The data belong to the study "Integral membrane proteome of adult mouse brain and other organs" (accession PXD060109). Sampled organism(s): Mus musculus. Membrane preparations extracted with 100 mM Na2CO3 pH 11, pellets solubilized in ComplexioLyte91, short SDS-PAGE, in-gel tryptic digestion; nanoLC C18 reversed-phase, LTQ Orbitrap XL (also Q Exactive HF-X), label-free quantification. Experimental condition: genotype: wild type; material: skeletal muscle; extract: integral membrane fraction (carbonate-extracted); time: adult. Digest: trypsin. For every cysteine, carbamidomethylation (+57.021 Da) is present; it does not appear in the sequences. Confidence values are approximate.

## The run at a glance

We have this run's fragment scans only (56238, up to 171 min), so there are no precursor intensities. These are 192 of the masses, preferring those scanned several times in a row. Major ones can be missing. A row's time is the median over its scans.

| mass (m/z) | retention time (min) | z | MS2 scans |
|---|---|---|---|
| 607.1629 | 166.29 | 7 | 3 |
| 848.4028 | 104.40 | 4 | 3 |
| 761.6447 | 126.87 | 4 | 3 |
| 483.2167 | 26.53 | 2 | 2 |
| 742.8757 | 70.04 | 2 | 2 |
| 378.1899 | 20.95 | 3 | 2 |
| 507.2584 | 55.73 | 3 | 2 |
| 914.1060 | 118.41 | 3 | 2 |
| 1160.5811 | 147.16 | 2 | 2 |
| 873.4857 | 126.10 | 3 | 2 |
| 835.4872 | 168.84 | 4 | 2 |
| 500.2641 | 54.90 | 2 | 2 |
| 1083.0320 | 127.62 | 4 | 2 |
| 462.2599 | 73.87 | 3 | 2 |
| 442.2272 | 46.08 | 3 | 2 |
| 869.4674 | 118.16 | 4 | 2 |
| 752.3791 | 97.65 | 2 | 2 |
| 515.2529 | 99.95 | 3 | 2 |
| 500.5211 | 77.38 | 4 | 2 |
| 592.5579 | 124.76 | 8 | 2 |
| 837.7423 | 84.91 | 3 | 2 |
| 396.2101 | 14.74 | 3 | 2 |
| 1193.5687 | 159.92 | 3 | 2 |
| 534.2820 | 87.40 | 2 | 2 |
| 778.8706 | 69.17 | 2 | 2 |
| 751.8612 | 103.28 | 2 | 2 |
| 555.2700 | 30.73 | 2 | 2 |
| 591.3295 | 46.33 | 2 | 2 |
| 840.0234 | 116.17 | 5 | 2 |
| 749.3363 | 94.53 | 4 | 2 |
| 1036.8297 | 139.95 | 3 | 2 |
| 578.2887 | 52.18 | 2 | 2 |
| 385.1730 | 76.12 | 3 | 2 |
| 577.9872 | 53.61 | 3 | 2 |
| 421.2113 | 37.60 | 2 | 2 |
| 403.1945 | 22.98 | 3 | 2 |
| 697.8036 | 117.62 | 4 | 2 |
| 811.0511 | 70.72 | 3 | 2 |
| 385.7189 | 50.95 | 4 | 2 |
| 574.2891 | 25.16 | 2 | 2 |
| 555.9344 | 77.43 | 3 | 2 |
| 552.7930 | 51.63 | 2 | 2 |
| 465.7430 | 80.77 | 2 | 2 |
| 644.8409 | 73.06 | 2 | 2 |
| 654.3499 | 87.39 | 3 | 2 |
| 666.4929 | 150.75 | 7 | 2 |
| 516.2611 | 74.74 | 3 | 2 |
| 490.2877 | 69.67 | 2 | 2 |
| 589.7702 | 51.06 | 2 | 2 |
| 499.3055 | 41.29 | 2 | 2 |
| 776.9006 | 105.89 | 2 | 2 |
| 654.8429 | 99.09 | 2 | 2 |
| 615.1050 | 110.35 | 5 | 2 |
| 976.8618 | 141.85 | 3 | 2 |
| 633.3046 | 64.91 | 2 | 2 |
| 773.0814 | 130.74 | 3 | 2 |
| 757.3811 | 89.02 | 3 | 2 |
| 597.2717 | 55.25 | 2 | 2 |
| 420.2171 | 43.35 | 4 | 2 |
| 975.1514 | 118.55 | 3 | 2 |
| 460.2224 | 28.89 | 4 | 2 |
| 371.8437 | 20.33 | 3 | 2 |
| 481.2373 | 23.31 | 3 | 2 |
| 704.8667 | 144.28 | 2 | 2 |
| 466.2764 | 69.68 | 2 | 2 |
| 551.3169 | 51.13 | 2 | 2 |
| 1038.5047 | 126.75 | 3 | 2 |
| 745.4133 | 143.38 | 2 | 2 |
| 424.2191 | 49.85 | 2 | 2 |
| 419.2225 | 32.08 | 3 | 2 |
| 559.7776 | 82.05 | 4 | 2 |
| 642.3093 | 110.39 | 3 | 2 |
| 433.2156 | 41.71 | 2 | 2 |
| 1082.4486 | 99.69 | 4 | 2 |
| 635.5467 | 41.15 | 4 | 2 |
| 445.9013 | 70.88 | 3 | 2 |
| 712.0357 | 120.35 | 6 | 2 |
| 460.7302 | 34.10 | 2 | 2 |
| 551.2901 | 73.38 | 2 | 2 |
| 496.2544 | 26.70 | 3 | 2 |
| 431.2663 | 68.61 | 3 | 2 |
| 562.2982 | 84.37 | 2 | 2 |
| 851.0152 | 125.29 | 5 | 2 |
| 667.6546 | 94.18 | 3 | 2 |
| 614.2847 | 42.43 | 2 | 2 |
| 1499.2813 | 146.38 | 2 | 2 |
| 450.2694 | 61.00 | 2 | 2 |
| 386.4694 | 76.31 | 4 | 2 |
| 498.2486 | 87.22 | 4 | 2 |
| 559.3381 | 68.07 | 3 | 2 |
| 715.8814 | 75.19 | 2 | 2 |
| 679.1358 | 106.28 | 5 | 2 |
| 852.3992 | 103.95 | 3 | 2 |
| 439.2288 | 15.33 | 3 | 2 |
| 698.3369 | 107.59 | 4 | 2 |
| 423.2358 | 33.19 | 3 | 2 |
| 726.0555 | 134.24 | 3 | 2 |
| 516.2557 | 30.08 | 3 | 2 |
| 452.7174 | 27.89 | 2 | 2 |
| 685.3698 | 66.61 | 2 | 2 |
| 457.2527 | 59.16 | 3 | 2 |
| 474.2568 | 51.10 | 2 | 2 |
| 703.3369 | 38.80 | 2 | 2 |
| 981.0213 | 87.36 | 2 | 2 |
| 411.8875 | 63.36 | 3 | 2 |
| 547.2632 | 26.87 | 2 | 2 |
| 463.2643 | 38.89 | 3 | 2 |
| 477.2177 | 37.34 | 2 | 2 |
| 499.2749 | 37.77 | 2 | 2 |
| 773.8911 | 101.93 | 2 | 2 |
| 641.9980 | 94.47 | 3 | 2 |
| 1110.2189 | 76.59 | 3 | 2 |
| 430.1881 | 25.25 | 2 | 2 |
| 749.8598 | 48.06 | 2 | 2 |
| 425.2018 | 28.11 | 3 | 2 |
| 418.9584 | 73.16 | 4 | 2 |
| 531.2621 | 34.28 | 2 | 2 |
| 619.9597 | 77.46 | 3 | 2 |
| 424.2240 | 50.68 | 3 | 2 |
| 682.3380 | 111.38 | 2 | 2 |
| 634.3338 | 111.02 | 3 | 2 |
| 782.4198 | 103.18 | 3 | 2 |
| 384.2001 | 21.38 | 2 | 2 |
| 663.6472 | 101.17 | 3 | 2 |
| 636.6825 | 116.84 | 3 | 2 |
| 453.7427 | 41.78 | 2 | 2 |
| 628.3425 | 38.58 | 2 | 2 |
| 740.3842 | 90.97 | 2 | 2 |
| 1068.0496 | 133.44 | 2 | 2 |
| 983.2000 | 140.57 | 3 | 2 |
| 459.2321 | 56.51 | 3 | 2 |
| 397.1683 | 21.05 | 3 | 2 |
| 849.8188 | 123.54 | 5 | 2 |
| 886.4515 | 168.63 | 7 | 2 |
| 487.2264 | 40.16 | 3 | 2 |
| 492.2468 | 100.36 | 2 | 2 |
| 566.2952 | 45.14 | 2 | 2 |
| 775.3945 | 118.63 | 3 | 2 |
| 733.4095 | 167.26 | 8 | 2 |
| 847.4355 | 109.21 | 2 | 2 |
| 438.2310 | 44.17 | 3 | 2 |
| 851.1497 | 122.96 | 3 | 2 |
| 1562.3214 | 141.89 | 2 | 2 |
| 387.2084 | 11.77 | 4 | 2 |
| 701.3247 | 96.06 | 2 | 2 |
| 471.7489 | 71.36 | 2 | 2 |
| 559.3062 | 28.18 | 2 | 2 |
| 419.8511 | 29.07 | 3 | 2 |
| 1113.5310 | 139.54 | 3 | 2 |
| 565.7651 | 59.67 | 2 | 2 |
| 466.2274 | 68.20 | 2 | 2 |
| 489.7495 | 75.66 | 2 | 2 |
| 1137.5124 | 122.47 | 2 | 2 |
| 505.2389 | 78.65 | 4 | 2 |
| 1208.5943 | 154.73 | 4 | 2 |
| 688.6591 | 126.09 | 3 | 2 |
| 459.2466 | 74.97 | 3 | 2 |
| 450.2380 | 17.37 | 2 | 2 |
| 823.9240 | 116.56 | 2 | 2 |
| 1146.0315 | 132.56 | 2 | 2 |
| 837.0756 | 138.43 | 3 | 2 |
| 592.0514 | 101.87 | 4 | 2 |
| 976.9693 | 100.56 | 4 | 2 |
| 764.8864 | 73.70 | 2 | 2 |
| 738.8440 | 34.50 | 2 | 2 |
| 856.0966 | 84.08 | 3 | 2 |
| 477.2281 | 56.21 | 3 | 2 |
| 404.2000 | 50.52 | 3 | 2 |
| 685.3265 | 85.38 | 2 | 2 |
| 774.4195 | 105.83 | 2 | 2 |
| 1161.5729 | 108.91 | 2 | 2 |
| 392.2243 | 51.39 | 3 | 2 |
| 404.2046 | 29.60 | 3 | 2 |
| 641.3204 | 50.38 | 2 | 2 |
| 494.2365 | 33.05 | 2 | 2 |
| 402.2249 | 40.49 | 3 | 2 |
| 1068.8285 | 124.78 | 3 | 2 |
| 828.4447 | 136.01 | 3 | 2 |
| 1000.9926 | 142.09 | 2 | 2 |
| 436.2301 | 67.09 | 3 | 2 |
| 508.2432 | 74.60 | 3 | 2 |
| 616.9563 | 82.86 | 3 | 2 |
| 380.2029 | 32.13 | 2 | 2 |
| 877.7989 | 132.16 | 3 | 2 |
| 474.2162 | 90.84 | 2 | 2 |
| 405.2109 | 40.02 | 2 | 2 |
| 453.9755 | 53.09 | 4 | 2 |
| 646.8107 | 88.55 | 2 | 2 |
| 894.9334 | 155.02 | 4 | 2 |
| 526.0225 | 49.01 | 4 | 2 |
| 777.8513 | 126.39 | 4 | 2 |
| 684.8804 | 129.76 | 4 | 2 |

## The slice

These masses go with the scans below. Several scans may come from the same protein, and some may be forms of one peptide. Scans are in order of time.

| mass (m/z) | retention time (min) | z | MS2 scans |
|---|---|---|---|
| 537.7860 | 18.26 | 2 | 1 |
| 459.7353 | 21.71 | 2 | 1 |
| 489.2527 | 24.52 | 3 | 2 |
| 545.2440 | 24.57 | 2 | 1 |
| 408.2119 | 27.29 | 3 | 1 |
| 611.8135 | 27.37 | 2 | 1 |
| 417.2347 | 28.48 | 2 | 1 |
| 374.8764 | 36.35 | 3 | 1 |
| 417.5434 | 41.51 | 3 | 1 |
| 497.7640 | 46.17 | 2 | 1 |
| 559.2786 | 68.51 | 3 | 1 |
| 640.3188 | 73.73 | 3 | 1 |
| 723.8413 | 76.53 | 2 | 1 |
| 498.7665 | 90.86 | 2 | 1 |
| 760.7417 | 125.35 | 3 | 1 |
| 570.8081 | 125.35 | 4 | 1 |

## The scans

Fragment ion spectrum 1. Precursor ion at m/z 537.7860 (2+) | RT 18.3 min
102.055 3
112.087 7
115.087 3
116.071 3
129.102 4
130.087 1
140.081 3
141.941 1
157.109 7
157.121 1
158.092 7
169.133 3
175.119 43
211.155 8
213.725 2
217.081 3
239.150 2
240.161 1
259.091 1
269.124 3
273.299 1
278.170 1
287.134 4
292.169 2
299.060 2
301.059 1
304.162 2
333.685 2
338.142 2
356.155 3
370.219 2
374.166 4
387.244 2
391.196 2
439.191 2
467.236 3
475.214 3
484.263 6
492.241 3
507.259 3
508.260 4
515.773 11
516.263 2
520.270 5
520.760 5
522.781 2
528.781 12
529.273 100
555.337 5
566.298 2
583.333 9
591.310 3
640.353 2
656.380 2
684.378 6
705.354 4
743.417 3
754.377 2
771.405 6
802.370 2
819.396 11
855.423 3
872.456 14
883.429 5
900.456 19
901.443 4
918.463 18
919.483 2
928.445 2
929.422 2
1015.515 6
Peak assignments: imm(E) (102.055), imm(R-NH3) (112.087), y(1)-H2O+ (157.109), y(1)-NH3+ (158.092), y(1)+ (175.119), int. SE (217.081), b(2)-NH3+ (239.150), y(2)-NH3+ (287.134), b(5)++ (292.169), y(2)+ (304.162), b(6)-H2O++ (333.685), b(3)+ (370.219), y(3)-NH3+ (374.166), y(3)+ (391.196), b(4)-NH3+ (467.236), y(4)-NH3+ (475.214), b(4)+ (484.263), y(4)+ (492.241), precursor-H2O++ (528.781), precursor-NH3++ (529.273), a(5)+ (555.337), b(5)-NH3+ (566.298), b(5)+ (583.333), y(5)+ (591.310), a(6)+ (656.380), b(6)+ (684.378), y(6)+ (705.354), a(7)+ (743.417), b(7)-NH3+ (754.377), b(7)+ (771.405), y(7)-NH3+ (802.370), y(7)+ (819.396), a(8)+ (872.456), b(8)-NH3+ (883.429), b(8)+ (900.456), y(8)-NH3+ (901.443), y(8)+ (918.463)
Leading candidate: RVNNVTSER
Confidence in the match: 99%

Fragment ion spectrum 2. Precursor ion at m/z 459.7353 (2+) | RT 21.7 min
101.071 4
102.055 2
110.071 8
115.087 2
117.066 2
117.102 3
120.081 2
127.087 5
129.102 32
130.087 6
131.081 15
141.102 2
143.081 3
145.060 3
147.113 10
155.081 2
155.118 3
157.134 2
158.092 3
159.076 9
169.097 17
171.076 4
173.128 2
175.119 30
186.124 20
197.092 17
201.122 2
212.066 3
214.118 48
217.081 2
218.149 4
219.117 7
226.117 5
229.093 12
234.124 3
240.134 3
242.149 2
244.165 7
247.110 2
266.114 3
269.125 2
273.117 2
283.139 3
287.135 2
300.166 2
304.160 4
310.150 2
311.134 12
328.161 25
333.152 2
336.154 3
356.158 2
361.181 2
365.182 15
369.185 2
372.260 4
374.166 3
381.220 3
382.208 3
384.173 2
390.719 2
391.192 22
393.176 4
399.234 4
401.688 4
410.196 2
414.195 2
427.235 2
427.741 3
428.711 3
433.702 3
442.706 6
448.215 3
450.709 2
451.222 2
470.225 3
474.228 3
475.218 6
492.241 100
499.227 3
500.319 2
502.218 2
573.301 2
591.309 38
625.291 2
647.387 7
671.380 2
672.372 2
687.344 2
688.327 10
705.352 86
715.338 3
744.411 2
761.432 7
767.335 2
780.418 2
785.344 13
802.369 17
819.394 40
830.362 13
Relative to scan 1, this peptide measures about 156.10 Da lighter. Recurring here: that scan's y(1)+, y(2)+, y(3)+, y(4)+, y(5)+, y(6)+ and y(7)+. Moved by the same mass: that scan's b(3)+ to 214.118 (b(2)+ here), b(4)+ to 328.161 (b(3)+ here).
Peak assignments: imm(E) (102.055), y(1)-NH3+ (158.092), int. VT-CO (173.128), y(1)+ (175.119), a(2)+ (186.124), b(2)-NH3+ (197.092), int. VT (201.122), b(2)+ (214.118), int. SE (217.081), int. NN (229.093), y(2)-NH3+ (287.135), a(3)+ (300.166), y(2)+ (304.160), b(3)-H2O+ (310.150), b(3)-NH3+ (311.134), b(3)+ (328.161), y(3)-NH3+ (374.166), y(3)+ (391.192), y(7)-NH3++ (401.688), precursor-NH3++ (451.222), y(4)-H2O+ (474.228), y(4)-NH3+ (475.218), y(4)+ (492.241), y(5)-H2O+ (573.301), y(5)+ (591.309), y(6)-H2O+ (687.344), y(6)-NH3+ (688.327), y(6)+ (705.352), y(7)-NH3+ (802.369), y(7)+ (819.394)
Leading candidate: VNNVTSER
Confidence in the match: 99%

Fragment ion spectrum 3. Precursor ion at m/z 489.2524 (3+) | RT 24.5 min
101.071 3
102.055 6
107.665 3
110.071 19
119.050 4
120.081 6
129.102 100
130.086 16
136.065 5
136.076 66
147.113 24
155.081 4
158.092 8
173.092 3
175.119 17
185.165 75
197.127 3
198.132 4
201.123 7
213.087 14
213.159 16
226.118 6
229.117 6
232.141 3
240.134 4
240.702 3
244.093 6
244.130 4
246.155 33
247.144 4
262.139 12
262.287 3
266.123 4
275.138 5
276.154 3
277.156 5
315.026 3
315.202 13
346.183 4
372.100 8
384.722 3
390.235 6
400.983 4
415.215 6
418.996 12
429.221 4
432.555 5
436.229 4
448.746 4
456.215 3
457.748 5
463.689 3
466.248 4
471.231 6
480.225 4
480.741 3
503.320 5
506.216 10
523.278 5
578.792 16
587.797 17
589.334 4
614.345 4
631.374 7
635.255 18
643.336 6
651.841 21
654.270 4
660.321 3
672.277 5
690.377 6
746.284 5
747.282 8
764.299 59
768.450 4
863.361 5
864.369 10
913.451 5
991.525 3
Peak assignments: imm(Q) (101.071), imm(E) (102.055), imm(H) (110.071), y(1)-H2O+ (129.102), y(1)-NH3+ (130.086), imm(Y) (136.076), y(1)+ (147.113), y(2)-H2O+ (244.130), y(2)+ (262.139), b(2)-NH3+ (275.138), y(6)++ (384.722), y(3)+ (390.235), y(7)-NH3++ (457.748), y(7)++ (466.248), y(4)+ (503.320), y(8)++ (523.278), y(9)-H2O++ (578.792), y(9)++ (587.797), y(5)-NH3+ (614.345), y(5)+ (631.374), y(10)-NH3++ (643.336), y(10)++ (651.841), b(10)++ (660.321)
Leading candidate: YKENYHQIKDK
Confidence in the match: 99%
Probable second peptide in the scan: LVEECNGR, 2+, precursor 488.73. Ions: y(1)+ (175.119), b(2)+ (213.159), y(2)+ (232.141), y(3)+ (346.183), y(4)+ (506.216), y(5)+ (635.255), y(6)+ (764.299)

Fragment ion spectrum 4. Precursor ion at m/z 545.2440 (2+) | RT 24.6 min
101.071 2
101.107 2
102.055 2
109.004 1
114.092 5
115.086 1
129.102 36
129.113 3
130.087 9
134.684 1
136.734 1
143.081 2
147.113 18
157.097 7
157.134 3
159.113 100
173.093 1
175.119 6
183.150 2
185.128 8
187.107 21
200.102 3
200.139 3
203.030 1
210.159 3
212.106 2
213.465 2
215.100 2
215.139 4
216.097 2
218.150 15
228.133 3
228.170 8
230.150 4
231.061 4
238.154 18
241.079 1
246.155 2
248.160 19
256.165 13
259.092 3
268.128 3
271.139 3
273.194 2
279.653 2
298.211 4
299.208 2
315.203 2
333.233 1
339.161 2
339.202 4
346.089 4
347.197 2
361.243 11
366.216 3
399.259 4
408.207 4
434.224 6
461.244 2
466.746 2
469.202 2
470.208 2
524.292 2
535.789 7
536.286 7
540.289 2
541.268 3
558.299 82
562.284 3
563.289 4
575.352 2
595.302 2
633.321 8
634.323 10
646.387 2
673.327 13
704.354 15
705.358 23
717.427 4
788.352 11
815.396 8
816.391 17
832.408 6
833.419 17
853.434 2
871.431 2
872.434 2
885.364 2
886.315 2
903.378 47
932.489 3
Peak assignments: imm(R) (129.113), a(2)+ (159.113), int. TA (173.093), y(1)+ (175.119), b(2)+ (187.107), int. VD (215.100), int. NT (216.097), int. DD (231.061), y(2)+ (246.155), y(5)-NH3++ (271.139), y(5)++ (279.653), int. DDD (346.089), y(4)+ (461.244), y(5)-H2O+ (540.289), y(5)-NH3+ (541.268), y(5)+ (558.299), y(6)+ (673.327), y(7)+ (788.352), y(8)-H2O+ (885.364), y(8)+ (903.378)
Leading candidate: SVDDDPNTAR
Confidence in the match: 99%

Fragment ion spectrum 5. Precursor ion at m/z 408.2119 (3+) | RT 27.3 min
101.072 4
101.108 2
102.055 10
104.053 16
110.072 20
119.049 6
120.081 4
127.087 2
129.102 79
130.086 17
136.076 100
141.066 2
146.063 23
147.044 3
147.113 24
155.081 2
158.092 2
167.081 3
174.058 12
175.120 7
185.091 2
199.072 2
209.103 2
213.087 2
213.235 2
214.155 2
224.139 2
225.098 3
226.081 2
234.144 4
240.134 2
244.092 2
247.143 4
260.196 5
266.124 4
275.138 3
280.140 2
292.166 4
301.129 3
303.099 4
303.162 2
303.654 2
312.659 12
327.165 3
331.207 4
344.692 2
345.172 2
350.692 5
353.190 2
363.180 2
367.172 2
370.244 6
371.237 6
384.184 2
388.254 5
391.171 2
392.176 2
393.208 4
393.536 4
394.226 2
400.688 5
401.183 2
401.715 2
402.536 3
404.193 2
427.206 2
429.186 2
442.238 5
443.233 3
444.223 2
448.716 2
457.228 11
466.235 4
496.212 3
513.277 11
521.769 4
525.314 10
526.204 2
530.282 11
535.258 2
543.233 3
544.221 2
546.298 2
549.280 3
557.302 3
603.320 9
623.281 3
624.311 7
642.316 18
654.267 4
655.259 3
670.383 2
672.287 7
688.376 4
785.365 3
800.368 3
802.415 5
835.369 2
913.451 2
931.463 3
Against scan 3, this peptide measures about 243.12 Da lighter. The peaks in common include that scan's y(1)+. Moved by the same mass, divided by the ion's charge: that scan's y(4)+ to 260.196 (y(2)+ here), y(5)+ to 388.254 (y(3)+ here), y(7)++ to 344.692 (y(5)++ here), y(8)++ to 401.715 (y(6)++ here), y(9)++ to 466.235 (y(7)++ here).
Peak assignments: imm(Q) (101.072), imm(K) (101.108), imm(E) (102.055), imm(H) (110.072), y(1)-H2O+ (129.102), y(1)-NH3+ (130.086), imm(Y) (136.076), y(1)+ (147.113), y(2)+ (260.196), b(2)-NH3+ (275.138), b(2)+ (292.166), y(5)++ (344.692), y(3)-H2O+ (370.244), y(3)+ (388.254), y(6)++ (401.715), precursor-NH3+++ (402.536), int. YHQ (429.186), y(7)-H2O++ (457.228), y(7)++ (466.235), y(8)-NH3++ (521.769), y(4)+ (525.314), y(8)++ (530.282), int. NYHQ (543.233), y(5)+ (688.376), y(6)+ (802.415), b(6)+ (835.369), y(7)-H2O+ (913.451), y(7)+ (931.463)
Leading candidate: YKENYHQIK
Confidence in the match: 99%

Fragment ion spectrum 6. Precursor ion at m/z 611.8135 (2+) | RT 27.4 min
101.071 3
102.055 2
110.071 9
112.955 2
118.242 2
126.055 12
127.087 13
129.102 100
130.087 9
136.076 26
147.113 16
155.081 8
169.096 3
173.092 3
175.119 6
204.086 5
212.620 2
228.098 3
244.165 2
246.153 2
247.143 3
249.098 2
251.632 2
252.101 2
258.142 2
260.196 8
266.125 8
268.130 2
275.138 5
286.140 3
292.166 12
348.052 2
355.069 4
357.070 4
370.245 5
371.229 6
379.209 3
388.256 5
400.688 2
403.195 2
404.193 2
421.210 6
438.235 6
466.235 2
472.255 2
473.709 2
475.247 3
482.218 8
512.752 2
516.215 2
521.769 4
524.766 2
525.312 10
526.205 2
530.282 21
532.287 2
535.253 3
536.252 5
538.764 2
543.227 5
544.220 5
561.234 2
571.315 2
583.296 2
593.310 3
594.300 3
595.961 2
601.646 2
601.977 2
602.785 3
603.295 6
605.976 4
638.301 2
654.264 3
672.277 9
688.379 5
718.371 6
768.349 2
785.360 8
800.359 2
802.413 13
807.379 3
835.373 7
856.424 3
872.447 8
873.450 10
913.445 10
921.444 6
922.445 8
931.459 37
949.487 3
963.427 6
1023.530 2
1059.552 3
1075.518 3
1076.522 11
The same neutral mass as scan 5, in a different charge state and at about the same time. Shared peaks include scan 5's y(2)+, y(3)+, y(4)+, y(5)+, y(6)+, y(7)+, y(7)++ and y(8)++.
Peak assignments: imm(Q) (101.071), imm(E) (102.055), imm(H) (110.071), y(1)-H2O+ (129.102), y(1)-NH3+ (130.087), imm(Y) (136.076), y(1)+ (147.113), int. KE (258.142), y(2)+ (260.196), int. HQ (266.125), b(4)++ (268.130), b(2)-NH3+ (275.138), b(2)+ (292.166), y(3)-H2O+ (370.245), y(3)-NH3+ (371.229), int. HQI (379.209), y(3)+ (388.256), b(3)-H2O+ (403.195), b(3)+ (421.210), y(7)++ (466.235), b(7)-NH3++ (473.709), b(7)++ (482.218), y(8)-NH3++ (521.769), y(4)+ (525.312), y(8)++ (530.282), b(4)+ (535.253), b(8)++ (538.764), int. NYHQ (543.227), precursor-NH3++ (603.295), y(5)+ (688.379), y(6)+ (802.413), a(6)+ (807.379), b(6)+ (835.373), y(7)-H2O+ (913.445), y(7)+ (931.459), b(7)+ (963.427), y(8)+ (1059.552), b(8)+ (1076.522)
Leading candidate: YKENYHQIK
Confidence in the match: 99%

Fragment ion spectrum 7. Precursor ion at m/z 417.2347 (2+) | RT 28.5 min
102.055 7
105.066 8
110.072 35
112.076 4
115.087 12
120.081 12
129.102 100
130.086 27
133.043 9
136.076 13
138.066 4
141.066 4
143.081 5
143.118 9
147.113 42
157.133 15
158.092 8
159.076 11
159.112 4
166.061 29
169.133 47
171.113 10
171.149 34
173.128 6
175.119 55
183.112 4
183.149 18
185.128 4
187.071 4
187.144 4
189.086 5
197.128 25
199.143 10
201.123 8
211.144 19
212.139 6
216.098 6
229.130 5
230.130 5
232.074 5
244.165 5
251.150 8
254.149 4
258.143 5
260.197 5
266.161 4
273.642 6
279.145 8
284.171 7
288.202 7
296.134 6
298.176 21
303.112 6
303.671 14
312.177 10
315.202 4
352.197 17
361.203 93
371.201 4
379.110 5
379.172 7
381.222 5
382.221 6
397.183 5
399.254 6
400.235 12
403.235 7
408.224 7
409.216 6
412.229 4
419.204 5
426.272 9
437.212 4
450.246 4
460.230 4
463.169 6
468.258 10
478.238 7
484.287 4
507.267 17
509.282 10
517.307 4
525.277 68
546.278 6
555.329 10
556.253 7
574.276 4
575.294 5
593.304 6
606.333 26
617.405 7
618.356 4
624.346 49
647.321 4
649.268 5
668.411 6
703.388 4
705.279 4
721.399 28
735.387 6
Peak assignments: imm(H) (110.072), y(1)-H2O+ (129.102), y(1)-NH3+ (130.086), a(1)+ (138.066), y(1)+ (147.113), b(1)+ (166.061), a(2)+ (251.150), y(2)+ (260.197), b(2)+ (279.145), a(4)+ (409.216), b(4)-H2O+ (419.204), b(4)+ (437.212), y(4)+ (484.287), a(5)+ (546.278), y(5)+ (555.329), b(5)+ (574.276), y(6)+ (668.411)
Leading candidate: [Formyl]-HLASHIK
Confidence in the match: 70%
Lower-ranked matches: something unlisted 30%

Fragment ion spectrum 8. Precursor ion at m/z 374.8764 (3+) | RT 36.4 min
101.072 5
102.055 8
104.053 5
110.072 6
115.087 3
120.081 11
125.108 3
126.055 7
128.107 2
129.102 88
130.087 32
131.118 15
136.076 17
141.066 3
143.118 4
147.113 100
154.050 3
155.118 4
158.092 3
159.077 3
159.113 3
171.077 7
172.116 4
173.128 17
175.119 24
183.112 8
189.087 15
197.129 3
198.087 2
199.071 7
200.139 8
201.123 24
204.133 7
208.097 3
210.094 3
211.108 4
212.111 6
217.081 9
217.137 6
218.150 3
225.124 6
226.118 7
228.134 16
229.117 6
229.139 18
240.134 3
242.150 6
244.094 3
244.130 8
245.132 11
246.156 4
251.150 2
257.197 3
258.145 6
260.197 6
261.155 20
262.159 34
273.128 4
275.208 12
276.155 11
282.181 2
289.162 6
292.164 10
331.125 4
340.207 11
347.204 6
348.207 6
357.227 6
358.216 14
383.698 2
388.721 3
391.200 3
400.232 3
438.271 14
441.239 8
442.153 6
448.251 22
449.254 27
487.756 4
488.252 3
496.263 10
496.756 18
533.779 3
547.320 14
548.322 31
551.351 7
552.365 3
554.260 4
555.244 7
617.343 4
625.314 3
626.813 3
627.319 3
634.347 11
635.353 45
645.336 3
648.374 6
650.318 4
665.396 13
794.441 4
Peak assignments: imm(Q) (101.072), imm(E) (102.055), y(1)-H2O+ (129.102), y(1)-NH3+ (130.087), imm(Y) (136.076), y(1)+ (147.113), b(2)-NH3+ (225.124), b(2)+ (242.150), y(2)-H2O+ (257.197), y(2)+ (275.208), int. SEN (331.125), y(6)-H2O++ (388.721), int. NLY (391.200), y(3)+ (438.271), y(7)++ (441.239), y(8)-H2O++ (496.263), y(8)-NH3++ (496.756), y(4)+ (551.351), b(5)-H2O+ (554.260), b(5)-NH3+ (555.244), y(5)-NH3+ (648.374), y(5)+ (665.396), y(6)+ (794.441)
Leading candidate: LQSENLYKK
Confidence in the match: 99%

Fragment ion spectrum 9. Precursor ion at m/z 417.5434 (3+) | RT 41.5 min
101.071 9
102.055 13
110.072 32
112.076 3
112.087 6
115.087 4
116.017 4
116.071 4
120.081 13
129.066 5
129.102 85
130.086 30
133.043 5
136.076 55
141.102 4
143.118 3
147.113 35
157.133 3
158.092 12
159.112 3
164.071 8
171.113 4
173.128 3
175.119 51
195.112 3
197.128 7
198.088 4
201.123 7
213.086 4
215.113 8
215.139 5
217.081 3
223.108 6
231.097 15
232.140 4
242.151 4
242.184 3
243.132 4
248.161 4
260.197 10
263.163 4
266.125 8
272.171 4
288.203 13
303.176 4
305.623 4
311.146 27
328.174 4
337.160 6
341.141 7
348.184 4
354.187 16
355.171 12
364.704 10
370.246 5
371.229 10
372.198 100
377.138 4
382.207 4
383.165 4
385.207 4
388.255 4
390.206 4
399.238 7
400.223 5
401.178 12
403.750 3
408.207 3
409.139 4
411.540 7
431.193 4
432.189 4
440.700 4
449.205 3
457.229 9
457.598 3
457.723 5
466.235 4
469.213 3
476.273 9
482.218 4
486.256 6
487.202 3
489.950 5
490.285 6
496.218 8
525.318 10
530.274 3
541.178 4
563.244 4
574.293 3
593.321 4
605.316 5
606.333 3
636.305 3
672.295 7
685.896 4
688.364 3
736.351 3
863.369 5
Compared with scan 5, this peptide measures about 27.99 Da heavier. The peaks in common include that scan's y(1)+, y(2)+, y(3)+, y(4)+ and y(7)++. Shifted by that mass: scan 5's b(6)+ to 863.369.
Peak assignments: imm(Q) (101.071), imm(E) (102.055), imm(H) (110.072), y(1)-H2O+ (129.102), y(1)-NH3+ (130.086), imm(Y) (136.076), y(1)+ (147.113), a(1)+ (164.071), y(2)-H2O+ (242.184), y(2)+ (260.197), y(4)++ (263.163), y(3)-H2O+ (370.246), y(3)-NH3+ (371.229), y(3)+ (388.255), precursor-H2O+++ (411.540), b(3)-H2O+ (431.193), b(6)++ (432.189), b(3)+ (449.205), y(7)-H2O++ (457.229), y(7)-NH3++ (457.723), y(7)++ (466.235), b(7)++ (496.218), y(4)+ (525.318), b(4)+ (563.244), b(6)+ (863.369)
Leading candidate: [Formyl]-YKENYHQIK
Confidence in the match: 90%

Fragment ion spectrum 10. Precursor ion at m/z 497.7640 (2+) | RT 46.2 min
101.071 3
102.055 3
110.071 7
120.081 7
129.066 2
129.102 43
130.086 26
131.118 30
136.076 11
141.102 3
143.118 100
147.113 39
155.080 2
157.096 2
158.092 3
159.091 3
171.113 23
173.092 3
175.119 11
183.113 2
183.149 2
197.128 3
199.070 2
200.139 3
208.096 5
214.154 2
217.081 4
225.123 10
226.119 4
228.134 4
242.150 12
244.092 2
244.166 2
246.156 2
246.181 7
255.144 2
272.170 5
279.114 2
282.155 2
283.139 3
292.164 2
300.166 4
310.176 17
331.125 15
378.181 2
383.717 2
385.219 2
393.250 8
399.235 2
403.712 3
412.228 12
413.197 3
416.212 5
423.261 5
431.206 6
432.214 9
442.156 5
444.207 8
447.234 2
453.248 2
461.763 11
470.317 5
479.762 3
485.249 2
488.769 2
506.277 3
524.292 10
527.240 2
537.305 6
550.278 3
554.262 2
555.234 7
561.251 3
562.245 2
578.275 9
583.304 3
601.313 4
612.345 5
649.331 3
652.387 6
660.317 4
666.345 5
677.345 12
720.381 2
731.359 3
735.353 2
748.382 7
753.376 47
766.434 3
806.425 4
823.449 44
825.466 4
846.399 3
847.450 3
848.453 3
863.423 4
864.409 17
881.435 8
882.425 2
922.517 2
Against scan 8, this peptide measures about 128.09 Da lighter. The peaks in common include scan 8's b(2)+ and y(1)+. Moved by the same mass: that scan's y(3)+ to 310.176 (y(2)+ here), y(4)+ to 423.261 (y(3)+ here), y(5)+ to 537.305 (y(4)+ here), y(6)+ to 666.345 (y(5)+ here).
Peak assignments: imm(Q) (101.071), imm(E) (102.055), y(1)-H2O+ (129.102), y(1)-NH3+ (130.086), imm(Y) (136.076), y(1)+ (147.113), a(2)+ (214.154), b(2)-NH3+ (225.123), b(2)+ (242.150), y(2)-H2O+ (292.164), y(2)+ (310.176), int. SEN (331.125), y(3)+ (423.261), y(7)-H2O++ (432.214), int. SENL (444.207), y(4)+ (537.305), b(5)-H2O+ (554.262), y(5)+ (666.345), y(6)+ (753.376), y(7)-H2O+ (863.423), y(7)-NH3+ (864.409), y(7)+ (881.435)
Leading candidate: LQSENLYK
Confidence in the match: 99%

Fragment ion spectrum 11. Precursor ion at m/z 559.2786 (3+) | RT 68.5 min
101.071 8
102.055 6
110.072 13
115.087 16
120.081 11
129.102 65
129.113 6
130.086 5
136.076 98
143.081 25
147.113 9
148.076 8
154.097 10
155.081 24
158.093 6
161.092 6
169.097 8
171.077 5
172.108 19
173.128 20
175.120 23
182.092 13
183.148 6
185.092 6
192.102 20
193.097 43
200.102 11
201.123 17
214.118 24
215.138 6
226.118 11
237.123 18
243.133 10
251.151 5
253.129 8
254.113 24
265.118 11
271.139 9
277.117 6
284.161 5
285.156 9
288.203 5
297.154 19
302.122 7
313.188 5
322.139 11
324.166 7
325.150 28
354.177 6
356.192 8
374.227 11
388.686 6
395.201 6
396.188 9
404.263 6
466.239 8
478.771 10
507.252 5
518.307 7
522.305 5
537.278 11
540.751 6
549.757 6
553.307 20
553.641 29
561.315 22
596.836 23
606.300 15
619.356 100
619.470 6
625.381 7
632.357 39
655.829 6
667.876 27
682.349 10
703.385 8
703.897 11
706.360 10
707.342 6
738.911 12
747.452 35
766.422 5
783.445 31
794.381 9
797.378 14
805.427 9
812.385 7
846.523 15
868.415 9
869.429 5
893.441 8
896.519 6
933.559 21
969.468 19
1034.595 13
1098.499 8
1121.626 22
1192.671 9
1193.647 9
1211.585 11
Peak assignments: imm(E) (102.055), y(1)-H2O+ (129.102), imm(R) (129.113), y(1)-NH3+ (130.086), imm(Y) (136.076), y(1)+ (147.113), a(2)+ (237.123), b(2)+ (265.118), y(3)+ (404.263), y(9)-H2O++ (540.751), y(9)++ (549.757), y(10)++ (606.300), y(11)++ (655.829), y(5)+ (682.349), y(12)++ (706.360), y(6)+ (797.378), y(7)+ (868.415), y(8)+ (969.468), y(9)+ (1098.499), y(10)+ (1211.585)
Leading candidate: YTTVLETADYDRTK
Confidence in the match: 99%
Probable second peptide in the scan: QAAAAAASTSVKPIFSR, 3+, precursor 559.31. Ions: y(1)+ (175.120), b(2)+ (200.102), b(3)+ (271.139), y(4)+ (522.305), y(5)+ (619.356), y(6)+ (747.452), y(7)+ (846.523), y(9)+ (1034.595), y(10)+ (1121.626), y(11)+ (1192.671)

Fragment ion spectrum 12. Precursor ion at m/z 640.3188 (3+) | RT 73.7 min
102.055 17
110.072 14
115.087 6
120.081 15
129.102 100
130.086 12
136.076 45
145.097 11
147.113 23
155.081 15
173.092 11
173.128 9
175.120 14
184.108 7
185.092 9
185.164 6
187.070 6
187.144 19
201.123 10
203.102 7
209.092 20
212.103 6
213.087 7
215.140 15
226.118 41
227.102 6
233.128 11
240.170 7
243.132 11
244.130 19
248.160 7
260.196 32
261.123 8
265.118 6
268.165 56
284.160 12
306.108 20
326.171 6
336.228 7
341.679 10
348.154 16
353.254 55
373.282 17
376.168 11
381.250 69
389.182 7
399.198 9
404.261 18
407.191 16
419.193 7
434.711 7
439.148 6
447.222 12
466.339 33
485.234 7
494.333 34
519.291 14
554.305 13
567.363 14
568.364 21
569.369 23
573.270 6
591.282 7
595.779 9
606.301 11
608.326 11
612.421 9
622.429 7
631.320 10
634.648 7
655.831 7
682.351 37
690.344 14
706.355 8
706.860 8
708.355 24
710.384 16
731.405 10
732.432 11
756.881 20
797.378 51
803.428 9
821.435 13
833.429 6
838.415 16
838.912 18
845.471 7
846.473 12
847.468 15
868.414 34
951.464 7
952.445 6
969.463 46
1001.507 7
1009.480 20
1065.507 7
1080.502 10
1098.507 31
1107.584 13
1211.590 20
Relative to scan 11, the neutral mass is about 243.12 Da heavier. Recurring here: scan 11's y(6)+, y(7)+, y(8)+, y(9)+, y(10)+, y(10)++, y(11)++ and y(12)++.
Peak assignments: imm(E) (102.055), y(1)-H2O+ (129.102), y(1)-NH3+ (130.086), imm(Y) (136.076), y(1)+ (147.113), b(2)-H2O+ (226.118), b(2)-NH3+ (227.102), b(2)+ (244.130), y(2)+ (248.160), y(5)++ (341.679), b(3)-H2O+ (389.182), y(3)+ (404.261), b(3)+ (407.191), y(7)++ (434.711), y(8)++ (485.234), y(4)+ (519.291), b(5)-H2O+ (591.282), y(10)++ (606.301), y(11)++ (655.831), y(5)+ (682.351), b(6)-H2O+ (690.344), y(12)++ (706.355), y(12)++ isotope (706.860), b(6)+ (708.355), y(13)++ (756.881), y(6)+ (797.378), b(7)-H2O+ (803.428), b(7)+ (821.435), y(14)++ (838.415), y(14)++ isotope (838.912), y(7)+ (868.414), y(8)-NH3+ (952.445), y(8)+ (969.463), y(9)-H2O+ (1080.502), y(9)+ (1098.507), y(10)+ (1211.590)
Leading candidate: DKYTTVLETADYDRTK
Confidence in the match: 99%

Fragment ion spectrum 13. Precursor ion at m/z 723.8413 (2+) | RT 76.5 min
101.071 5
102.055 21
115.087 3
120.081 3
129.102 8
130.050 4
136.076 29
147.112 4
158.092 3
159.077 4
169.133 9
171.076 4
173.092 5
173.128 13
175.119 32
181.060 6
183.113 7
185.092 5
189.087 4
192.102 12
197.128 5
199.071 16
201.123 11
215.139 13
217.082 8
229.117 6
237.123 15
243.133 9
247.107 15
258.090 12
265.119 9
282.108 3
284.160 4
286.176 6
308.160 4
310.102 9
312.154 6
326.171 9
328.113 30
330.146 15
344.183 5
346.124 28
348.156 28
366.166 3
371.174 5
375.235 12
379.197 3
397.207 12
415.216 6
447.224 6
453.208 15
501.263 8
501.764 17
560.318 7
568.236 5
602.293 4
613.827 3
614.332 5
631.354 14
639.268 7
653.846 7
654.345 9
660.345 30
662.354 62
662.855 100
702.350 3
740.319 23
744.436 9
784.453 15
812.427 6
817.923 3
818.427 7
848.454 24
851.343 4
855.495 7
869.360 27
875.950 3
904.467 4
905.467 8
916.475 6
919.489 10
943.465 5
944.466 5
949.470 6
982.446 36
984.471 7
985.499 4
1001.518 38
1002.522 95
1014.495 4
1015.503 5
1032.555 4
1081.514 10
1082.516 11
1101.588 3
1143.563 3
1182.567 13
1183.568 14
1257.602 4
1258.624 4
Relative to scan 11, this peptide measures about 229.15 Da lighter. Recurring here: scan 11's b(2)+. Moved by the same mass: that scan's y(3)+ to 175.119 (y(1)+ here), y(5)+ to 453.208 (y(3)+ here), y(6)+ to 568.236 (y(4)+ here), y(7)+ to 639.268 (y(5)+ here), y(8)+ to 740.319 (y(6)+ here).
Peak assignments: imm(E) (102.055), imm(Y) (136.076), y(1)-NH3+ (158.092), y(1)+ (175.119), a(2)+ (237.123), b(2)-H2O+ (247.107), b(2)+ (265.119), int. LET-H2O (326.171), int. LET (344.183), b(3)-H2O+ (348.156), b(3)+ (366.166), int. LETA (415.216), b(4)-H2O+ (447.224), y(3)+ (453.208), y(4)+ (568.236), y(5)+ (639.268), y(6)+ (740.319), y(7)+ (869.360), y(8)+ (982.446), y(9)+ (1081.514), y(9)+ isotope (1082.516), y(10)+ (1182.567), y(10)+ isotope (1183.568)
Leading candidate: YTTVLETADYDR
Confidence in the match: 99%
Probable second peptide in the scan: ASEASRPIMAQNPVDPPGRPEVTDVTR, 4+, precursor 723.37. Ions: b(2)+ (159.077), y(3)+ (375.235), b(6)+ (602.293), b(8)+ (812.427), y(8)+ (916.475), b(9)+ (943.465)

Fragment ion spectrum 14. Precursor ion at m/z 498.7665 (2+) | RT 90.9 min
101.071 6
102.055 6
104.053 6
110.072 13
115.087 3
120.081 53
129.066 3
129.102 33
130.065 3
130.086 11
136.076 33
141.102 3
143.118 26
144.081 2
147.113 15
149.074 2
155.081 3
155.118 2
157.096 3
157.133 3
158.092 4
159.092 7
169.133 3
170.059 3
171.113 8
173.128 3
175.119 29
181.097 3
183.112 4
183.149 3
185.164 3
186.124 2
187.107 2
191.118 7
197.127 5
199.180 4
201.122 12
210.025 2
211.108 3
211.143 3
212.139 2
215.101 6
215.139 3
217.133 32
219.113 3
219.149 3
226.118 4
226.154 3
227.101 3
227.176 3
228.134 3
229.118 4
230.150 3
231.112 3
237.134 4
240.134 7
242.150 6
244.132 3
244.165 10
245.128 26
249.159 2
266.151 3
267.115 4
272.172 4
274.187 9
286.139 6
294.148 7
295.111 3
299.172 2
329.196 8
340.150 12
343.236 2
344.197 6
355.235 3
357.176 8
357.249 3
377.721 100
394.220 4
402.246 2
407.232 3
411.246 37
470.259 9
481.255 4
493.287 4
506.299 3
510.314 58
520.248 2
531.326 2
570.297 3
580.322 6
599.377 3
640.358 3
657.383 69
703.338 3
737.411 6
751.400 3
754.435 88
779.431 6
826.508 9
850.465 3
Peak assignments: imm(H) (110.072), imm(F) (120.081), y(1)-NH3+ (158.092), int. VP-CO (169.133), y(1)+ (175.119), int. VP (197.127), a(2)+ (215.101), int. PF-CO (217.133), int. VH (237.134), int. PF (245.128), y(2)+ (274.187), y(5)++ (329.196), b(3)+ (340.150), int. VPF (344.197), y(6)++ (377.721), y(3)-NH3+ (394.220), y(3)+ (411.246), int. PFVH (481.255), y(4)-NH3+ (493.287), y(4)+ (510.314), int. PFVHV (580.322), y(5)-NH3+ (640.358), y(5)+ (657.383), y(6)-NH3+ (737.411), y(6)+ (754.435)
Leading candidate: [Formyl]-DVPFVHVR
Confidence in the match: 90%

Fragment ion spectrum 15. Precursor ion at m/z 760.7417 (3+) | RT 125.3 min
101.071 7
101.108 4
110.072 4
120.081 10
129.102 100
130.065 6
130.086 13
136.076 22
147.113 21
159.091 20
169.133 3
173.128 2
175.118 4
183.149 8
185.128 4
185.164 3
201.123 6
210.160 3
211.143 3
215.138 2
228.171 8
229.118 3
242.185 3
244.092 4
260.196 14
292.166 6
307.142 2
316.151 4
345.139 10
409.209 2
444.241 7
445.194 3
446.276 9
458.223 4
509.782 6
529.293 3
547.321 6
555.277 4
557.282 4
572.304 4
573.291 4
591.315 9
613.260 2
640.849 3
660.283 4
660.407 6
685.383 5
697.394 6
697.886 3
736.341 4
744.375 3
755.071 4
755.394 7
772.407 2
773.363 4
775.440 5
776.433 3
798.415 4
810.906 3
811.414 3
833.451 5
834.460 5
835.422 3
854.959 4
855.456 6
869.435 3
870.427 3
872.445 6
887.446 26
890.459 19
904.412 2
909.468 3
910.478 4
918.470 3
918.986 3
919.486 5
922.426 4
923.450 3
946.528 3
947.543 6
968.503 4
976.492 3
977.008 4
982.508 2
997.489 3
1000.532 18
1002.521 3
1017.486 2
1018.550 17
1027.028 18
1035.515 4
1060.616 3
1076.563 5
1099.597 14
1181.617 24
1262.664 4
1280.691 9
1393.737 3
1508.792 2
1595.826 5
Peak assignments: imm(Q) (101.071), a(1)+ (101.108), y(1)-H2O+ (129.102), y(1)-NH3+ (130.086), imm(Y) (136.076), y(1)+ (147.113), imm(W) (159.091), int. VT-CO (173.128), int. VT (201.123), b(2)-H2O+ (210.160), b(2)-NH3+ (211.143), int. LT (215.138), b(2)+ (228.171), int. DI (229.118), y(2)-H2O+ (242.185), int. DQ (244.092), y(2)+ (260.196), int. YK (292.166), int. VTD (316.151), int. TDQ (345.139), b(4)+ (444.241), int. DDLT (445.194), y(3)+ (446.276), int. TDQI (458.223), y(8)++ (509.782), y(4)+ (547.321), b(5)-NH3+ (555.277), b(5)+ (572.304), y(9)++ (591.315), y(10)++ (640.849), y(5)+ (660.407), b(6)+ (685.383), y(11)++ (697.394), precursor-NH3+++ (755.071), b(7)-NH3+ (755.394), b(7)+ (772.407), y(6)+ (775.440), y(13)++ (798.415), b(14)++ (810.906), b(14)++ isotope (811.414), y(14)++ (854.959), y(14)++ isotope (855.456), b(8)-H2O+ (869.435), b(8)-NH3+ (870.427), y(7)-H2O+ (872.445), b(8)+ (887.446), y(7)+ (890.459), b(16)-NH3++ (909.468), y(15)-NH3++ (910.478), y(15)++ (918.986), y(15)++ isotope (919.486), y(16)++ (976.492), b(9)-H2O+ (982.508), b(9)+ (1000.532), y(8)+ (1018.550), y(17)++ (1027.028), y(18)++ (1076.563), b(10)+ (1099.597), y(9)+ (1181.617), b(11)+ (1262.664), y(10)+ (1280.691), y(12)+ (1508.792), y(13)+ (1595.826)
Leading candidate: KVTDQISDIVYKDDLTWLK
Confidence in the match: 99%

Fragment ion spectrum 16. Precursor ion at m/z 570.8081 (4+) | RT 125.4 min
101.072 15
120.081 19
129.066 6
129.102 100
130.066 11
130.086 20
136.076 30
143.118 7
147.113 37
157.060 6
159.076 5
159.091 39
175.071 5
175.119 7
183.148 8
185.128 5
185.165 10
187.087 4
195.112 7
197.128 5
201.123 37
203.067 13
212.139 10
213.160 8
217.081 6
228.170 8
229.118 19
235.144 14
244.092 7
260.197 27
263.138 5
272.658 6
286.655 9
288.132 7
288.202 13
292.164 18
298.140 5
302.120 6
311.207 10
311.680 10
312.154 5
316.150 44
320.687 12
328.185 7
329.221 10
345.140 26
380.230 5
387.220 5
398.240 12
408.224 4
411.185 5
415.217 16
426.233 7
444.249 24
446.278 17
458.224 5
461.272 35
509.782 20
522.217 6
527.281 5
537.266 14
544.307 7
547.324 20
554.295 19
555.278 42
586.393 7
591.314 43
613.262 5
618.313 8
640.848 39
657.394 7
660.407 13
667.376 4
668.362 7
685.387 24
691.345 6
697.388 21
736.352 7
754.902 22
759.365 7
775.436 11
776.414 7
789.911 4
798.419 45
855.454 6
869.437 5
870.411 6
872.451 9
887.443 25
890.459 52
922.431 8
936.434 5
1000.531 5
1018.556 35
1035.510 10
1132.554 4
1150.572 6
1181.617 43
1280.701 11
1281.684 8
The same neutral mass as scan 15, at another charge and at about the same time. Shared peaks include scan 15's y(7)+, y(8)+, y(8)++, y(9)+, y(9)++, y(10)++, y(11)++ and y(13)++.
Peak assignments: imm(Q) (101.072), y(1)-H2O+ (129.102), y(1)-NH3+ (130.086), imm(Y) (136.076), y(1)+ (147.113), imm(W) (159.091), int. SD-CO (175.071), int. IV-CO (185.165), int. VT (201.123), int. SD (203.067), int. IV (213.160), int. TD (217.081), b(2)+ (228.170), int. DI (229.118), int. VY-CO (235.144), int. DQ (244.092), y(2)+ (260.197), int. VY (263.138), b(5)++ (286.655), int. TW (288.132), int. YK (292.164), int. VTD-H2O (298.140), b(3)-H2O+ (311.207), int. VTD (316.150), int. DIV (328.185), b(3)+ (329.221), int. TDQ (345.140), int. SDIV (415.217), b(4)-H2O+ (426.233), b(4)+ (444.249), y(3)+ (446.278), int. TDQI (458.224), y(8)++ (509.782), int. YKDD (522.217), y(4)+ (547.324), b(5)-H2O+ (554.295), b(5)-NH3+ (555.278), y(9)++ (591.314), y(10)++ (640.848), a(6)+ (657.394), y(5)+ (660.407), b(6)-H2O+ (667.376), b(6)-NH3+ (668.362), b(6)+ (685.387), y(11)++ (697.388), y(12)++ (754.902), y(6)+ (775.436), y(13)-NH3++ (789.911), y(13)++ (798.419), b(8)-H2O+ (869.437), b(8)-NH3+ (870.411), y(7)-H2O+ (872.451), b(8)+ (887.443), y(7)+ (890.459), b(9)+ (1000.531), y(8)+ (1018.556), y(9)+ (1181.617)
Leading candidate: KVTDQISDIVYKDDLTWLK
Confidence in the match: 99%

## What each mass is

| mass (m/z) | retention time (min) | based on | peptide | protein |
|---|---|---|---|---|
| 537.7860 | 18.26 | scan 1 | RVNNVTSER | Neb |
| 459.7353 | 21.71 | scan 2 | VNNVTSER | Neb |
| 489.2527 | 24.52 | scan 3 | YKENYHQIKDK | Neb |
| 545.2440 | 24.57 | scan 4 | SVDDDPNTAR | Neb |
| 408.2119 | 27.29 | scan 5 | YKENYHQIK | Neb |
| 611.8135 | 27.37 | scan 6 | YKENYHQIK | Neb |
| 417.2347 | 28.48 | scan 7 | [Formyl]-HLASHIK (uncertain) | Neb, if the peptide is right |
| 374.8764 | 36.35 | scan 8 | LQSENLYKK | Neb |
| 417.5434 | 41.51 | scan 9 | [Formyl]-YKENYHQIK | Neb |
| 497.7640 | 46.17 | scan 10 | LQSENLYK | Neb |
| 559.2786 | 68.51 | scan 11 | YTTVLETADYDRTK | Neb |
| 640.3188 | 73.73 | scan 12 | DKYTTVLETADYDRTK | Neb |
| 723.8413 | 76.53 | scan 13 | YTTVLETADYDR | Neb |
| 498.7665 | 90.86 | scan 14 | [Formyl]-DVPFVHVR | Neb |
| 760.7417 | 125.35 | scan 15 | KVTDQISDIVYKDDLTWLK | Neb |
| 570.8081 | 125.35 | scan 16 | KVTDQISDIVYKDDLTWLK | Neb |

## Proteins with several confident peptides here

- Scans 1, 2, 3, 4, 5, 6, 8, 9, 10, 11, 12, 13, 14, 15 and 16: 12 peptides of Nebulin (Neb, A0A571BF58). These scans cover residues 5393-5417, 5480-5489, 5558-5576, 5668-5676 and 5727-5743 of its 7523 residues. Scan 7 may belong here too.